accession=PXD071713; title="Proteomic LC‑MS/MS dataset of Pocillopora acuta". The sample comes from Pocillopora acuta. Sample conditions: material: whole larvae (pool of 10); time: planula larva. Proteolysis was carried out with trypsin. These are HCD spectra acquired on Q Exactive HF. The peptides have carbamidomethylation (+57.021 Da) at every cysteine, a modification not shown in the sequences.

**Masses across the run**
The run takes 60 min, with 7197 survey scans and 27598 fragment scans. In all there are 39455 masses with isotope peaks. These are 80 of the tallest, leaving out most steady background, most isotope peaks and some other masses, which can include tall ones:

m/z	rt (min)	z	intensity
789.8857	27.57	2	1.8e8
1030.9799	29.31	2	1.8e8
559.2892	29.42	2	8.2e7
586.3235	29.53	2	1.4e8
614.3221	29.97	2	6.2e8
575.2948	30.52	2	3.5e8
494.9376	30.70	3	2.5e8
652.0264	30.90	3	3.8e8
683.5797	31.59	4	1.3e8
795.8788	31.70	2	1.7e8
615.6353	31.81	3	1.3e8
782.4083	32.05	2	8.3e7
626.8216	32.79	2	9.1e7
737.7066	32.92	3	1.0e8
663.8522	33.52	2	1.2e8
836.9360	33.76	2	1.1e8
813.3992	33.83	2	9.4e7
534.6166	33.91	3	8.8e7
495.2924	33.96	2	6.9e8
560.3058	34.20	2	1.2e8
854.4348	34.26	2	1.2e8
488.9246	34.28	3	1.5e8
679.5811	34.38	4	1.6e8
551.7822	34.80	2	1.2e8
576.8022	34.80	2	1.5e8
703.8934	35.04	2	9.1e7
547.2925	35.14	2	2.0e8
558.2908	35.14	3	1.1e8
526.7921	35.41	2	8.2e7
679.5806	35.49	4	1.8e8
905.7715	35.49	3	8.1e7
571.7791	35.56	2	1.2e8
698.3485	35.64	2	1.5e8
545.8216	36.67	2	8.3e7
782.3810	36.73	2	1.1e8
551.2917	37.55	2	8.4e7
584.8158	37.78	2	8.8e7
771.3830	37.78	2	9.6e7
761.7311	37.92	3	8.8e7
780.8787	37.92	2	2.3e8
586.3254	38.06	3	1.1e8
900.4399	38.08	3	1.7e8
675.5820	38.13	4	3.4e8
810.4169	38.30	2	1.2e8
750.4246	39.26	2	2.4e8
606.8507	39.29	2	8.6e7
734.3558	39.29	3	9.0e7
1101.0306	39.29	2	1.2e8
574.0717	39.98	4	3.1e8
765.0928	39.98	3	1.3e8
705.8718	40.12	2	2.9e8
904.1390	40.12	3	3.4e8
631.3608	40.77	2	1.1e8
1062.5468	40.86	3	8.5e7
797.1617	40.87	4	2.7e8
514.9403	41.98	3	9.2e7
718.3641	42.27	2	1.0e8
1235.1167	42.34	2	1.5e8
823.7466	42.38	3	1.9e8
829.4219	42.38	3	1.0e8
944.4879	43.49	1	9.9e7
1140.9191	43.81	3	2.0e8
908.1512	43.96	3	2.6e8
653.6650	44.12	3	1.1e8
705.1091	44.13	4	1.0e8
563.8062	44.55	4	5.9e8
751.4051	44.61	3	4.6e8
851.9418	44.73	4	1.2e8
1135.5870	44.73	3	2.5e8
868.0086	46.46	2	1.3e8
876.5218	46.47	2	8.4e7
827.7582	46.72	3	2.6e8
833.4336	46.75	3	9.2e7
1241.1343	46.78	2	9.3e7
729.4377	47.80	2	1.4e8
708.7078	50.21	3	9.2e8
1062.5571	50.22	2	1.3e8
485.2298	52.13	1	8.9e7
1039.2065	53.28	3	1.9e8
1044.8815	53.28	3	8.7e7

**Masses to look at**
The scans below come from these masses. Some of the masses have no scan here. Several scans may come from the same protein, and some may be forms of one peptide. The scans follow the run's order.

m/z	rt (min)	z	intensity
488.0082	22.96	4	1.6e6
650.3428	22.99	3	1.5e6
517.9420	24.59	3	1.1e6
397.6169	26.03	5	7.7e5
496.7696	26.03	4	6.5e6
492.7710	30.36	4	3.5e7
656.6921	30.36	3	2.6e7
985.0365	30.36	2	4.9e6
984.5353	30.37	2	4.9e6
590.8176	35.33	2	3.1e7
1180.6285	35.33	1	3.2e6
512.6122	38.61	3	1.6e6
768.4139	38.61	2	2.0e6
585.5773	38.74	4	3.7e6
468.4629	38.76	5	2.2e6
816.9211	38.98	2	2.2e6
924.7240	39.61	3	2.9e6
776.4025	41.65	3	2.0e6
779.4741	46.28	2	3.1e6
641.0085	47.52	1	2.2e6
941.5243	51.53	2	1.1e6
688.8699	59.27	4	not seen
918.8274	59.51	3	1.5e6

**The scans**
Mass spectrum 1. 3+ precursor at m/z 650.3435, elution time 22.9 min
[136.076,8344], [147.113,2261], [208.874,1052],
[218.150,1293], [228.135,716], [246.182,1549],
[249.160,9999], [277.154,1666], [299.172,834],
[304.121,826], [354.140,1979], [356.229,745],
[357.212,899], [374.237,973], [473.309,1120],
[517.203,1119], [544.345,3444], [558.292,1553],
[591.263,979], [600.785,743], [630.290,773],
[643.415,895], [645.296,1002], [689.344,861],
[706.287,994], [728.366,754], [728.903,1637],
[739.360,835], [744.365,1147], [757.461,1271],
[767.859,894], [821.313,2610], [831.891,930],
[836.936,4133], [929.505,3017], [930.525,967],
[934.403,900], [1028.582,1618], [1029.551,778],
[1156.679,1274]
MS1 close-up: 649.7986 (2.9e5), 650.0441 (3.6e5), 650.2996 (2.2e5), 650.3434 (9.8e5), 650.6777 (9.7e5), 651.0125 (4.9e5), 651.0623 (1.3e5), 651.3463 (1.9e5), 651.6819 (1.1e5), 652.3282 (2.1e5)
Peptide call: YISEHYKVGDNVAVQVK
Posterior probability: 0.99
From: H15 domain-containing protein (PMEA_00002097, A0AAU9W6J2, Pocillopora meandrina)
Matched peaks: [(136.08, "imm(Y)"), (147.11, "y1"), (228.14, "int. VQ"), (246.18, "y2"), (249.16, "a2"), (277.15, "b2"), (299.17, "int. AVQ"), (354.14, "int. SEH"), (356.23, "y3-18"), (357.21, "y3-17"), (374.24, "y3"), (473.31, "y4"), (517.20, "int. SEHY"), (544.35, "y5"), (558.29, "y15^3+"), (630.29, "b5"), (643.42, "y6"), (645.30, "b11-17^2+"), (728.90, "y13^2+"), (757.46, "y7"), (836.94, "y15^2+"), (929.51, "y9"), (1028.58, "y10"), (1156.68, "y11")]

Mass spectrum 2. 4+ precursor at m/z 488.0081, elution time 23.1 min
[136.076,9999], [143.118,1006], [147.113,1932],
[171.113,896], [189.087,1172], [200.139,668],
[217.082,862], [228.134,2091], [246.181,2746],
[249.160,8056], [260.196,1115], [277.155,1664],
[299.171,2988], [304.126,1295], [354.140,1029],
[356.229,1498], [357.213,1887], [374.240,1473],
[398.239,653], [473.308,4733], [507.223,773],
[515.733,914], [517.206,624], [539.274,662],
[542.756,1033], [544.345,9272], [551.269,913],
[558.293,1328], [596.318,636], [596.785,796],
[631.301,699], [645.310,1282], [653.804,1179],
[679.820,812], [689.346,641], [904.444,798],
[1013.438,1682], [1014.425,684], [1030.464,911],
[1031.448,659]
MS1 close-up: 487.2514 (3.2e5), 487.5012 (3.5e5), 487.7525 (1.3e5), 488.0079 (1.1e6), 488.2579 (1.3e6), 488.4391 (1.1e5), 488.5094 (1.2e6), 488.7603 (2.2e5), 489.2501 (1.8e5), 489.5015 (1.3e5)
The same neutral mass as scan 1, in a different charge state and at about the same time. Shared peaks include scan 1's b2, y1, y2, y3, y4, y5 and y15^3+.
Peptide call: YISEHYKVGDNVAVQVK
Posterior probability: 0.99
From: H15 domain-containing protein (PMEA_00002097, A0AAU9W6J2, Pocillopora meandrina)
Matched peaks: [(136.08, "imm(Y)"), (143.12, "int. VA-28"), (147.11, "y1"), (171.11, "int. VA"), (189.09, "int. SE-28"), (200.14, "int. VQ-28"), (217.08, "int. SE"), (228.13, "int. VQ"), (246.18, "y2"), (249.16, "a2"), (277.16, "b2"), (299.17, "int. AVQ"), (354.14, "int. SEH"), (356.23, "y3-18"), (357.21, "y3-17"), (374.24, "y3"), (398.24, "int. VAVQ"), (473.31, "y4"), (517.21, "int. SEHY"), (539.27, "b9^2+"), (544.35, "y5"), (558.29, "y15^3+"), (596.79, "b10^2+"), (653.80, "b11^2+")]

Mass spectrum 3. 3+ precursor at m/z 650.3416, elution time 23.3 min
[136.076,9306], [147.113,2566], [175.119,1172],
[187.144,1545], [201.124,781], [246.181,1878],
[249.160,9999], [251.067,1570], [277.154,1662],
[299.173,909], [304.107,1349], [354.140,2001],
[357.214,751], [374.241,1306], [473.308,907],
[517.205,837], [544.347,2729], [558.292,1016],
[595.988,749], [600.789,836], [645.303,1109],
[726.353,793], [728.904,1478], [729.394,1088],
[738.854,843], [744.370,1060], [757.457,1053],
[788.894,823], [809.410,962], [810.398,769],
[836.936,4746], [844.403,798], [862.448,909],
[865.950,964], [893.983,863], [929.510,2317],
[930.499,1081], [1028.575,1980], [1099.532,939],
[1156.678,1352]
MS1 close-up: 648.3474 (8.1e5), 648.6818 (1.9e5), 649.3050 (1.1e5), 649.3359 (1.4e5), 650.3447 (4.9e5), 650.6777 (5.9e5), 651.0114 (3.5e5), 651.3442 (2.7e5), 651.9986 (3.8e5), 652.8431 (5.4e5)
Same neutral mass as scan 2, at another charge and at about the same time. Shared peaks include scan 2's b2, y1, y2, y3, y4, y5 and y15^3+.
Peptide call: YISEHYKVGDNVAVQVK
Posterior probability: 0.99
From: H15 domain-containing protein (PMEA_00002097, A0AAU9W6J2, Pocillopora meandrina)
Matched peaks: [(136.08, "imm(Y)"), (147.11, "y1"), (201.12, "int. IS"), (246.18, "y2"), (249.16, "a2"), (277.15, "b2"), (299.17, "int. AVQ"), (354.14, "int. SEH"), (357.21, "y3-17"), (374.24, "y3"), (473.31, "y4"), (517.21, "int. SEHY"), (544.35, "y5"), (558.29, "y15^3+"), (595.99, "y16^3+"), (645.30, "b11-17^2+"), (728.90, "y13^2+"), (738.85, "b13^2+"), (757.46, "y7"), (836.94, "y15^2+"), (929.51, "y9"), (1028.58, "y10"), (1156.68, "y11")]

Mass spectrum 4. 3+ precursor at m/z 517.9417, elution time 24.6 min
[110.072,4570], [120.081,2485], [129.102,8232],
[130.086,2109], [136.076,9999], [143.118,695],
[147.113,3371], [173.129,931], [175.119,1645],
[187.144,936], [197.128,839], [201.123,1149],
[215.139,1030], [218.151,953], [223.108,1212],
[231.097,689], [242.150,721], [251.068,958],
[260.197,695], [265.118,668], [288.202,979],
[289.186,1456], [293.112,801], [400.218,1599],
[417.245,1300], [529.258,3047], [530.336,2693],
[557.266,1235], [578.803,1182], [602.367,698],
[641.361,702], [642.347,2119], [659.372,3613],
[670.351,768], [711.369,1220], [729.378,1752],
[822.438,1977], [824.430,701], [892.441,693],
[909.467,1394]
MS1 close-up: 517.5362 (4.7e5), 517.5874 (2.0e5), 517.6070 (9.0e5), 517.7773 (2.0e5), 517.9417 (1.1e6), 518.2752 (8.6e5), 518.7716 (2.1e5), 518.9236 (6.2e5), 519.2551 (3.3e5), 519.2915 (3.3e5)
Peptide call: KAEAELSYELQAAK at M+1
Posterior probability: 0.90
From: Band 7 domain-containing protein (PMEA_00025158, A0AAU9XNP6, Pocillopora meandrina)
Matched peaks: [(129.10, "y1-18"), (130.09, "y1-17"), (136.08, "imm(Y)"), (147.11, "y1"), (201.12, "y2-17"), (218.15, "y2"), (242.15, "int. LQ"), (265.12, "int. YE-28"), (289.19, "y3"), (293.11, "int. YE"), (400.22, "b4"), (417.25, "y4"), (529.26, "b5"), (530.34, "y5"), (641.36, "y6-18"), (642.35, "b6"), (659.37, "y6"), (711.37, "b7-18"), (729.38, "b7"), (822.44, "y7"), (892.44, "b8"), (909.47, "y8")]

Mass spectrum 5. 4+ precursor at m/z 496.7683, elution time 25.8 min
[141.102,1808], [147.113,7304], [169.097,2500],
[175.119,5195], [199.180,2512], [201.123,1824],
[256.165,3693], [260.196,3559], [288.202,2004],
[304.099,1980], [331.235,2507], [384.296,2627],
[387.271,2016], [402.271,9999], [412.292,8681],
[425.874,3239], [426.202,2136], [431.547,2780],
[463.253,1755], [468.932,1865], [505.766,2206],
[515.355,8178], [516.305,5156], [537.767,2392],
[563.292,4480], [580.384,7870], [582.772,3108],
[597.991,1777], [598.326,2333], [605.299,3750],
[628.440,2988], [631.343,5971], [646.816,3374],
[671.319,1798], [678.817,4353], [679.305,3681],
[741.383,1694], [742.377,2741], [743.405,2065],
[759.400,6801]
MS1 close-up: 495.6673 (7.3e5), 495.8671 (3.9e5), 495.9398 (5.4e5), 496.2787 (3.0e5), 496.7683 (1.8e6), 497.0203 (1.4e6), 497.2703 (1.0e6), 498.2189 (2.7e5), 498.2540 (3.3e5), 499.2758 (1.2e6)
Peptide call: KPAEHPKYEEM(ox)IIAAIK
Posterior probability: 0.99
From: H15 domain-containing protein (PMEA_00002097, A0AAU9W6J2, Pocillopora meandrina)
Matched peaks: [(147.11, "y1"), (256.17, "int. IAA"), (260.20, "y2"), (331.24, "y3"), (402.27, "y4"), (515.36, "y5"), (563.29, "b5"), (605.30, "b10^2+"), (628.44, "y6"), (678.82, "b11^2+")]

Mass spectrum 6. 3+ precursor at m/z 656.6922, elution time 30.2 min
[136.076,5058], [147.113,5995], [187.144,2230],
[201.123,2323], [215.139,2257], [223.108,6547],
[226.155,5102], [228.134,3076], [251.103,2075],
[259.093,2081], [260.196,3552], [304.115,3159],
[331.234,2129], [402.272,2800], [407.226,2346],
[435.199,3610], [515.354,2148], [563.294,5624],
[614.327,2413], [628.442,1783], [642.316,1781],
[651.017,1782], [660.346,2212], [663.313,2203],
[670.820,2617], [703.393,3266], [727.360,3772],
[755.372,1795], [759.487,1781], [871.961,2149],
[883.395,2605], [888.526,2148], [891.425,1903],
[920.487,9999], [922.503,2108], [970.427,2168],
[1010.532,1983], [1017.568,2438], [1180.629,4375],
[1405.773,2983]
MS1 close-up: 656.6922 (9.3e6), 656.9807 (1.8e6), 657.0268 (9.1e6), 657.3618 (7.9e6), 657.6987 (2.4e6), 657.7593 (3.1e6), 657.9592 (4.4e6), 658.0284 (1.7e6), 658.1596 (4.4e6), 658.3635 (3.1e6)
Against scan 5, the neutral mass is about 15.99 Da lighter. The peaks in common include scan 5's b5, y1, y2, y3, y4, y5 and y6. Moved by the same mass, divided by the ion's charge: that scan's b11^2+ to 670.82.
Peptide call: KPAEHPKYEEMIIAAIK
Posterior probability: 0.99
From: H15 domain-containing protein (PMEA_00002097, A0AAU9W6J2, Pocillopora meandrina)
Matched peaks: [(136.08, "imm(Y)"), (147.11, "y1"), (226.16, "b2"), (259.09, "int. EE"), (260.20, "y2"), (331.23, "y3"), (402.27, "y4"), (435.20, "int. PAEH"), (515.35, "y5"), (563.29, "b5"), (628.44, "y6"), (651.02, "prec-17^3+"), (660.35, "b6"), (670.82, "b11^2+"), (703.39, "y12^2+"), (727.36, "b12^2+"), (759.49, "y7"), (871.96, "y15^2+"), (888.53, "y8"), (920.49, "y16^2+"), (1017.57, "y9"), (1180.63, "y10"), (1405.77, "y12")]

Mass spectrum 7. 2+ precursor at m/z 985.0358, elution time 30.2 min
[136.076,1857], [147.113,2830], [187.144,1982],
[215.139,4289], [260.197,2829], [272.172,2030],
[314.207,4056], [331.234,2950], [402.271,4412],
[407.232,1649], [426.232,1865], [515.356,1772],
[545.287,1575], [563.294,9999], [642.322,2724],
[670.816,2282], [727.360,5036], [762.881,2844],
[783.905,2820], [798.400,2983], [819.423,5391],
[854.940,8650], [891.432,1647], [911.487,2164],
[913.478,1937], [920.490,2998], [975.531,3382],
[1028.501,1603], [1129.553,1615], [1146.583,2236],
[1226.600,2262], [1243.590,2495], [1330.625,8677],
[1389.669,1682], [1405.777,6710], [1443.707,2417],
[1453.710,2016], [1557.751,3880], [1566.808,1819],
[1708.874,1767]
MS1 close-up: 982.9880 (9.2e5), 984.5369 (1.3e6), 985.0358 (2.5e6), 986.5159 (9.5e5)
Peptide call: KPAEHPKYEEMIIAAIK at M+1
Posterior probability: 0.99
From: H15 domain-containing protein (PMEA_00002097, A0AAU9W6J2, Pocillopora meandrina)
Matched peaks: [(136.08, "imm(Y)"), (147.11, "y1"), (260.20, "y2"), (314.21, "y3-17"), (331.23, "y3"), (402.27, "y4"), (426.23, "b4"), (515.36, "y5"), (545.29, "b5-18"), (563.29, "b5"), (670.82, "b11^2+"), (727.36, "b12^2+"), (783.91, "b13^2+"), (819.42, "b14^2+"), (854.94, "b15^2+"), (911.49, "b16^2+"), (920.49, "y16^2+"), (975.53, "prec-18^2+"), (1405.78, "y12"), (1453.71, "b12"), (1566.81, "b13"), (1708.87, "b15")]

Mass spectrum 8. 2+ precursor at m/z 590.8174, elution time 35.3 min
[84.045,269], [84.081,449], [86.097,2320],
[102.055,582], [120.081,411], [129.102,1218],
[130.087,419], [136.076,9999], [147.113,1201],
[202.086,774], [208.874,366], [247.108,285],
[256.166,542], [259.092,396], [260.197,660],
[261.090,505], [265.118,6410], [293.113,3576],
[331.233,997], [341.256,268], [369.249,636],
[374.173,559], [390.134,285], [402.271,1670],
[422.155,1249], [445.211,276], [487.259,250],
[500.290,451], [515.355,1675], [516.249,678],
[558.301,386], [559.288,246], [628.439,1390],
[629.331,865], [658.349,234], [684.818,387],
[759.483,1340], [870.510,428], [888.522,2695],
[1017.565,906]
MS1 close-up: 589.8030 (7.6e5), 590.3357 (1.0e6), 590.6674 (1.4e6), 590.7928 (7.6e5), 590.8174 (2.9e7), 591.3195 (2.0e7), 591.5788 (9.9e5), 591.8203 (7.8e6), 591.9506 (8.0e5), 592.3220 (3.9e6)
Relative to scan 6, the neutral mass is about 787.43 Da lighter. Shared peaks include scan 6's y2, y3, y4, y5, y6, y7, y8 and y9.
Peptide call: YEEMIIAAIK
Posterior probability: 0.99
From: H15 domain-containing protein (PMEA_00002097, A0AAU9W6J2, Pocillopora meandrina)
Matched peaks: [(84.05, "imm(E-18)"), (84.08, "imm(K-17)"), (86.10, "imm(L/I)"), (102.06, "imm(E)"), (129.10, "y1-18"), (130.09, "y1-17"), (136.08, "imm(Y)"), (147.11, "y1"), (256.17, "int. IAA"), (259.09, "int. EE"), (260.20, "y2"), (261.09, "int. EM"), (265.12, "a2"), (293.11, "b2"), (331.23, "y3"), (369.25, "int. IIAA"), (374.17, "int. EMI"), (390.13, "int. EEM"), (402.27, "y4"), (422.16, "b3"), (487.26, "int. EMII"), (515.36, "y5"), (628.44, "y6"), (759.48, "y7"), (870.51, "y8-18"), (888.52, "y8"), (1017.57, "y9")]

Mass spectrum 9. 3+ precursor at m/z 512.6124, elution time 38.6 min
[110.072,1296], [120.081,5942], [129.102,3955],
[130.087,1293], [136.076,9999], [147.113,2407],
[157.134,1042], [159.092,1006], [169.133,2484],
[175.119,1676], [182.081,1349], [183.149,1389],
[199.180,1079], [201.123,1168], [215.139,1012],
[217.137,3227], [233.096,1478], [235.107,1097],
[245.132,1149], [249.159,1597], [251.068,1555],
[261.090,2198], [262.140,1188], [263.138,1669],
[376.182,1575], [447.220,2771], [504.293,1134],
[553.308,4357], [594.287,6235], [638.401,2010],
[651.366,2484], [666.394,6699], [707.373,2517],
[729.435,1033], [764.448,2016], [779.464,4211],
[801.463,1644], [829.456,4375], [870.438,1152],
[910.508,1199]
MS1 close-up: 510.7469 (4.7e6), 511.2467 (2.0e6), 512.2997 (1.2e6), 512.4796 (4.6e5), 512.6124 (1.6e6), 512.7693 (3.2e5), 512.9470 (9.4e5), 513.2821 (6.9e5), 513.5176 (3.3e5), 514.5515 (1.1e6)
Peptide call: DRPLALYIFANDK
Posterior probability: 0.99
From: Aldehyde dehydrogenase (pdam_00015154, A0A3M6UEW9, Pocillopora damicornis)
Matched peaks: [(120.08, "imm(F)"), (129.10, "y1-18"), (130.09, "y1-17"), (136.08, "imm(Y)"), (147.11, "y1"), (262.14, "y2"), (376.18, "y3"), (447.22, "y4"), (553.31, "b5"), (594.29, "y5"), (638.40, "a6"), (666.39, "b6"), (707.37, "y6"), (801.46, "a7"), (829.46, "b7"), (870.44, "y7")]

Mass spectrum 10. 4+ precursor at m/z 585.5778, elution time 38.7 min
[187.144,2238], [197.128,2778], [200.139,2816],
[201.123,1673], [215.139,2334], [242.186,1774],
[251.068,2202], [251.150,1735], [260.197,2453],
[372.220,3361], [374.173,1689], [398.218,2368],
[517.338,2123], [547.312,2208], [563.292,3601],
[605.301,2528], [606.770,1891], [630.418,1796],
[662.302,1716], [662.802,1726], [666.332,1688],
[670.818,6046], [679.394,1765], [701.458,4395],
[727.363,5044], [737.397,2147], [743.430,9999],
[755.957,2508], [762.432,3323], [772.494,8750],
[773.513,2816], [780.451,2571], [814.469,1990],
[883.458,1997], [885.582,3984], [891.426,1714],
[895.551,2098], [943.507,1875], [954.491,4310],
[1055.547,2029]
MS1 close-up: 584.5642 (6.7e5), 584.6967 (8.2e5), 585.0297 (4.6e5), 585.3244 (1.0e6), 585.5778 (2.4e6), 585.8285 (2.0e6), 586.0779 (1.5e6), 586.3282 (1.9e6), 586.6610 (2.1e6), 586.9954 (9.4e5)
Peptide call: KPAEHPKYEEMIIAAIKELK at M+1
Posterior probability: 0.99
From: H15 domain-containing protein (PMEA_00002097, A0AAU9W6J2, Pocillopora meandrina)
Matched peaks: [(242.19, "y2-18"), (260.20, "y2"), (372.22, "y3-17"), (374.17, "int. EMI"), (517.34, "y4"), (563.29, "b5"), (605.30, "b10^2+"), (630.42, "y5"), (662.30, "b11-17^2+"), (662.80, "b11-17^2+ iso1"), (670.82, "b11^2+"), (701.46, "y6"), (727.36, "b12^2+"), (737.40, "y19^3+"), (772.49, "y7"), (885.58, "y8")]

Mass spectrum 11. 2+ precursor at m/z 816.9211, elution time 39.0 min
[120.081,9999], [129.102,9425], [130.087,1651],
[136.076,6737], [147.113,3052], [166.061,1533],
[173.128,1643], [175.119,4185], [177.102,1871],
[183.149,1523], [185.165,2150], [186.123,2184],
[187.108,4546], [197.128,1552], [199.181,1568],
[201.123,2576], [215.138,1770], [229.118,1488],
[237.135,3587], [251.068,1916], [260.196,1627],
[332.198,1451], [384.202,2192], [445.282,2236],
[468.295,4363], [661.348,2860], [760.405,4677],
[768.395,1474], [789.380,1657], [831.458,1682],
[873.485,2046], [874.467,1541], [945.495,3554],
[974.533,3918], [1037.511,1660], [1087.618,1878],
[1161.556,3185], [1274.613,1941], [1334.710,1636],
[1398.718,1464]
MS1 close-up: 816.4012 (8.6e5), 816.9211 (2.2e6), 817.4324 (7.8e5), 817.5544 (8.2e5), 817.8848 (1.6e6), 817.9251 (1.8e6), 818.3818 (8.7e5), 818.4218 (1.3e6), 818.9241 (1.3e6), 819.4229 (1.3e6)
Peptide call: LADDMLTIYEPPVR
Posterior probability: 0.90
From: Protein kinase domain-containing protein (pdam_00002685, A0A3M6U3I4, Pocillopora damicornis)
Matched peaks: [(136.08, "imm(Y)"), (175.12, "y1"), (468.30, "y4"), (760.41, "y6"), (873.49, "y7"), (974.53, "y8"), (1087.62, "y9")]
Likely co-fragmented peptide: NVM(ox)DDVNAVLNQMR [z=2] - y5 661.35, y7 831.46, y8 945.50, y11 1274.61

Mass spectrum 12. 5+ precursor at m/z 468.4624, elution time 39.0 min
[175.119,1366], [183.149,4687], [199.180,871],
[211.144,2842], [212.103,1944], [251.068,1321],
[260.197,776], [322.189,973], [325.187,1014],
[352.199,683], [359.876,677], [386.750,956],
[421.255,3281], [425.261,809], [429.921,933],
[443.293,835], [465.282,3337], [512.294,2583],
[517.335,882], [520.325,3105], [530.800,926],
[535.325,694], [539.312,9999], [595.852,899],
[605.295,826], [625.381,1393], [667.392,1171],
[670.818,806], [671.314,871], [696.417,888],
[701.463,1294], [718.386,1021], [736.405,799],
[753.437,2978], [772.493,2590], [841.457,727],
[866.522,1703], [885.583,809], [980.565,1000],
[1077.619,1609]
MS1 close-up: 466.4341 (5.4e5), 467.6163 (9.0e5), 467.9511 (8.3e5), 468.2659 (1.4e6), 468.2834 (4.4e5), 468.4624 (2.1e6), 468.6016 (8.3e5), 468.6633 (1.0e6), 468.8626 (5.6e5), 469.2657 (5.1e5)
Relative to scan 6, this peptide measures about 370.22 Da heavier. The peaks in common include scan 6's b11^2+ and y2. Moved by the same mass: scan 6's y1 to 517.34 (y4 here), y3 to 701.46 (y6 here), y4 to 772.49 (y7 here), y5 to 885.58 (y8 here).
Peptide call: KPAEHPKYEEMIIAAIKELK
Posterior probability: 0.90
From: H15 domain-containing protein (PMEA_00002097, A0AAU9W6J2, Pocillopora meandrina)
Matched peaks: [(260.20, "y2"), (386.75, "y7^2+"), (443.29, "y8^2+"), (517.34, "y4"), (605.30, "b10^2+"), (670.82, "b11^2+"), (671.31, "b11^2+ iso1"), (701.46, "y6"), (772.49, "y7"), (885.58, "y8")]

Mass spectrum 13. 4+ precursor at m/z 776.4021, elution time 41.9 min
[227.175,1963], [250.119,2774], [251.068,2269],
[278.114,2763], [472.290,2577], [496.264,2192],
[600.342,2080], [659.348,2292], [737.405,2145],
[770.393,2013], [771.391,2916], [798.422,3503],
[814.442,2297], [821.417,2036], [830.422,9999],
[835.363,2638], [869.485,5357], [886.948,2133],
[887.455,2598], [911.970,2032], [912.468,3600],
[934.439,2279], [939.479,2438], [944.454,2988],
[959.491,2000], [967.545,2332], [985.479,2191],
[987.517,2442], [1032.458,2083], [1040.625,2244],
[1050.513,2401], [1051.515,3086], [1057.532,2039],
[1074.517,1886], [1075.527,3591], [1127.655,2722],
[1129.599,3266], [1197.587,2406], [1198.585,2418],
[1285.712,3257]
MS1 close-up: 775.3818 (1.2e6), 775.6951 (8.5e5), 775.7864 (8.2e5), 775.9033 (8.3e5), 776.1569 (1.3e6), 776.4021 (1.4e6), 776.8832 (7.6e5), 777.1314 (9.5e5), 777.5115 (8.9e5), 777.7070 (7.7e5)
Peptide call: no confident match

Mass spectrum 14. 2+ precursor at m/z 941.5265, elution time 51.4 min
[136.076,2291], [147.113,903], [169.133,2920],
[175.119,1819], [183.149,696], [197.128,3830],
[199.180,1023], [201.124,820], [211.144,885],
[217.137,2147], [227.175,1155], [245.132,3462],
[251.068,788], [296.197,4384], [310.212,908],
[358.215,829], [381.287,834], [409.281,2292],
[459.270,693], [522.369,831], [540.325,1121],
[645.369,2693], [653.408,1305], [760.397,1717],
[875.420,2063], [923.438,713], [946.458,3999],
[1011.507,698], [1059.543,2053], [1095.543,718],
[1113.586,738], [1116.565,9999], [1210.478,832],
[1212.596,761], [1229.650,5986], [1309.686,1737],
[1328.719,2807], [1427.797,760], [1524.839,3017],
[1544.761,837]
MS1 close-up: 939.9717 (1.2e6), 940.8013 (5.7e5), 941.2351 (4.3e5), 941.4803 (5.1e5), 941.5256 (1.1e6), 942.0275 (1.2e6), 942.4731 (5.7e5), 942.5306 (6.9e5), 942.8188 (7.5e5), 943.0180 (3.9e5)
Peptide call: LMLPVVIGLADDSVANVR
Posterior probability: 0.99
From: Phosphatase PP2A regulatory subunit A/Splicing factor 3B subunit 1-like HEAT repeat domain-containing protein (pdam_00017955, A0A3M6UAQ4, Pocillopora damicornis)
Matched peaks: [(169.13, "int. PV-28"), (175.12, "y1"), (183.15, "int. LP-28"), (197.13, "int. PV"), (211.14, "int. LP"), (217.14, "a2"), (245.13, "b2"), (296.20, "int. PVV"), (310.21, "int. LPV"), (358.22, "b3"), (409.28, "int. LPVV"), (459.27, "y4"), (645.37, "y6"), (653.41, "b6"), (760.40, "y7"), (875.42, "y8"), (946.46, "y9"), (1059.54, "y10"), (1116.57, "y11"), (1229.65, "y12"), (1328.72, "y13"), (1427.80, "y14"), (1524.84, "y15")]

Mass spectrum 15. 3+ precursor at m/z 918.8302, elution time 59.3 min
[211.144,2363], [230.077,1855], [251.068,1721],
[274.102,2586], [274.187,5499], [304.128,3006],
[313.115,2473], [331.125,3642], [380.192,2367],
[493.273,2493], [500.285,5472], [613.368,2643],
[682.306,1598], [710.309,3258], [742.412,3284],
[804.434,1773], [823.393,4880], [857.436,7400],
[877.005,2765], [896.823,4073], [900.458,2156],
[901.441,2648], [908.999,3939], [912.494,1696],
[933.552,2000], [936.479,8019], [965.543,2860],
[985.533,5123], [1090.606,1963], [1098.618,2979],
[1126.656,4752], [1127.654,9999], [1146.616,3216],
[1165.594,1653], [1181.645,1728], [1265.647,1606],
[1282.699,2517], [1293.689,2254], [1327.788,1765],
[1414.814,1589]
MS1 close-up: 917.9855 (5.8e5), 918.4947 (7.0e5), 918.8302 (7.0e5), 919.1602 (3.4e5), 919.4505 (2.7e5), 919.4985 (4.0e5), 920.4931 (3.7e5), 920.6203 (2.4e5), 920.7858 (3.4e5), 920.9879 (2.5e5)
Peptide call: DNTIEHLLPLFLTM(ox)LKDEIPEVR at M+2
Posterior probability: 0.99
From: Phosphatase PP2A regulatory subunit A/Splicing factor 3B subunit 1-like HEAT repeat domain-containing protein (pdam_00017955, A0A3M6UAQ4, Pocillopora damicornis)
Matched peaks: [(211.14, "int. LP"), (230.08, "b2"), (274.19, "y2"), (313.12, "b3-18"), (331.13, "b3"), (380.19, "int. IEH"), (493.27, "y8^2+"), (500.29, "y4"), (613.37, "y5"), (710.31, "b6"), (742.41, "y6"), (823.39, "b7"), (857.44, "y7"), (877.01, "y15-64^2+"), (896.82, "prec-64^3+"), (909.00, "y15^2+"), (912.49, "prec-17^3+"), (936.48, "b8"), (965.54, "y16^2+"), (985.53, "y8"), (1090.61, "y18^2+"), (1098.62, "y9"), (1146.62, "b10"), (1282.70, "y11-64"), (1293.69, "b11")]

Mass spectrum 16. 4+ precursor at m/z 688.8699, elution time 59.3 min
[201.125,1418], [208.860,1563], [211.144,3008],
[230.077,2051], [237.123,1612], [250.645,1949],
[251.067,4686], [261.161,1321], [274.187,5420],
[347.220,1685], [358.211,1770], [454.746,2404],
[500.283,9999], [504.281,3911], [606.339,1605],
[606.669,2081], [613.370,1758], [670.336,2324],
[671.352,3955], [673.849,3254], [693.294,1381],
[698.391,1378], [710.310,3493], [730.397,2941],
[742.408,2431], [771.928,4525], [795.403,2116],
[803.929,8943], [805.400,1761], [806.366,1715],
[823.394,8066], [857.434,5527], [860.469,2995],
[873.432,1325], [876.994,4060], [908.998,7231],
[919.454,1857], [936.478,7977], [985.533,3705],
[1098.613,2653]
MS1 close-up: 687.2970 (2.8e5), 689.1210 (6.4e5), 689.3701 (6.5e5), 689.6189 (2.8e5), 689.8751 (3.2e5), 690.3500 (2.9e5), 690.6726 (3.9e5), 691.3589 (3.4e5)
Peptide call: DNTIEHLLPLFLTM(ox)LKDEIPEVR
Posterior probability: 0.99
From: Phosphatase PP2A regulatory subunit A/Splicing factor 3B subunit 1-like HEAT repeat domain-containing protein (pdam_00017955, A0A3M6UAQ4, Pocillopora damicornis)
Matched peaks: [(211.14, "int. LP"), (230.08, "b2"), (250.65, "y4^2+"), (261.16, "int. LF"), (274.19, "y2"), (358.21, "int. PLF"), (500.28, "y4"), (606.34, "y15^3+"), (606.67, "y15^3+ iso1"), (613.37, "y5"), (673.85, "y11^2+"), (698.39, "y12-64^2+"), (710.31, "b6"), (730.40, "y12^2+"), (742.41, "y6"), (771.93, "y13-64^2+"), (795.40, "a7"), (803.93, "y13^2+"), (806.37, "b7-17"), (823.39, "b7"), (857.43, "y7"), (860.47, "y14^2+"), (876.99, "y15-64^2+"), (909.00, "y15^2+"), (919.45, "b8-17"), (936.48, "b8"), (985.53, "y8"), (1098.61, "y9")]

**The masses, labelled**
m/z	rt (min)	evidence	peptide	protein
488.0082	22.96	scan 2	YISEHYKVGDNVAVQVK	H15 domain-containing protein (A0AAU9W6J2)
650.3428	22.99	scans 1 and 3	YISEHYKVGDNVAVQVK	H15 domain-containing protein (A0AAU9W6J2)
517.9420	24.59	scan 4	KAEAELSYELQAAK at M+1	Band 7 domain-containing protein (A0AAU9XNP6)
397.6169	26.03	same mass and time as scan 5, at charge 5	KPAEHPKYEEM(ox)IIAAIK	H15 domain-containing protein (A0AAU9W6J2)
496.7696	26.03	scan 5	KPAEHPKYEEM(ox)IIAAIK	H15 domain-containing protein (A0AAU9W6J2)
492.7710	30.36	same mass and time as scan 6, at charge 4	KPAEHPKYEEMIIAAIK	H15 domain-containing protein (A0AAU9W6J2)
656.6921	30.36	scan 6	KPAEHPKYEEMIIAAIK	H15 domain-containing protein (A0AAU9W6J2)
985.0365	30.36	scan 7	KPAEHPKYEEMIIAAIK at M+1	H15 domain-containing protein (A0AAU9W6J2)
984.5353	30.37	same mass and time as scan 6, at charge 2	KPAEHPKYEEMIIAAIK	H15 domain-containing protein (A0AAU9W6J2)
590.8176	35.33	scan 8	YEEMIIAAIK	H15 domain-containing protein (A0AAU9W6J2)
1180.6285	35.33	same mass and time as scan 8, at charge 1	YEEMIIAAIK	H15 domain-containing protein (A0AAU9W6J2)
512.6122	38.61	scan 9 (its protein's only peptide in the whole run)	DRPLALYIFANDK	Aldehyde dehydrogenase (A0A3M6UEW9) (rests on one peptide)
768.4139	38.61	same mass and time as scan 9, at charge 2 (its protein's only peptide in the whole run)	DRPLALYIFANDK	Aldehyde dehydrogenase (A0A3M6UEW9) (rests on one peptide)
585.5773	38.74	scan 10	KPAEHPKYEEMIIAAIKELK at M+1	H15 domain-containing protein (A0AAU9W6J2)
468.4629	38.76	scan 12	KPAEHPKYEEMIIAAIKELK	H15 domain-containing protein (A0AAU9W6J2)
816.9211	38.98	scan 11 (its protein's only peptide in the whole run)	LADDMLTIYEPPVR	Protein kinase domain-containing protein (A0A3M6U3I4) (rests on one peptide)
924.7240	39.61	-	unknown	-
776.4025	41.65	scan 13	unknown	-
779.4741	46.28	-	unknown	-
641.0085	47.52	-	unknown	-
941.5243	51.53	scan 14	LMLPVVIGLADDSVANVR	Phosphatase PP2A regulatory subunit A/Splicing factor 3B subunit 1-like HEAT repeat domain-containing protein (A0A3M6UAQ4)
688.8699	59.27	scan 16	DNTIEHLLPLFLTM(ox)LKDEIPEVR	Phosphatase PP2A regulatory subunit A/Splicing factor 3B subunit 1-like HEAT repeat domain-containing protein (A0A3M6UAQ4)
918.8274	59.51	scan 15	DNTIEHLLPLFLTM(ox)LKDEIPEVR at M+2	Phosphatase PP2A regulatory subunit A/Splicing factor 3B subunit 1-like HEAT repeat domain-containing protein (A0A3M6UAQ4)

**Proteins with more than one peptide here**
- Scans 1, 2, 3, 5, 6, 7, 8, 10 and 12: 4 peptides of H15 domain-containing protein (PMEA_00002097, A0AAU9W6J2, Pocillopora meandrina). These scans cover residues 47-66 and 79-95 of its 219 residues.
- Scans 14, 15 and 16: 2 peptides of Phosphatase PP2A regulatory subunit A/Splicing factor 3B subunit 1-like HEAT repeat domain-containing protein (pdam_00017955, A0A3M6UAQ4, Pocillopora damicornis). These scans cover residues 359-381 and 520-537 of its 586 residues.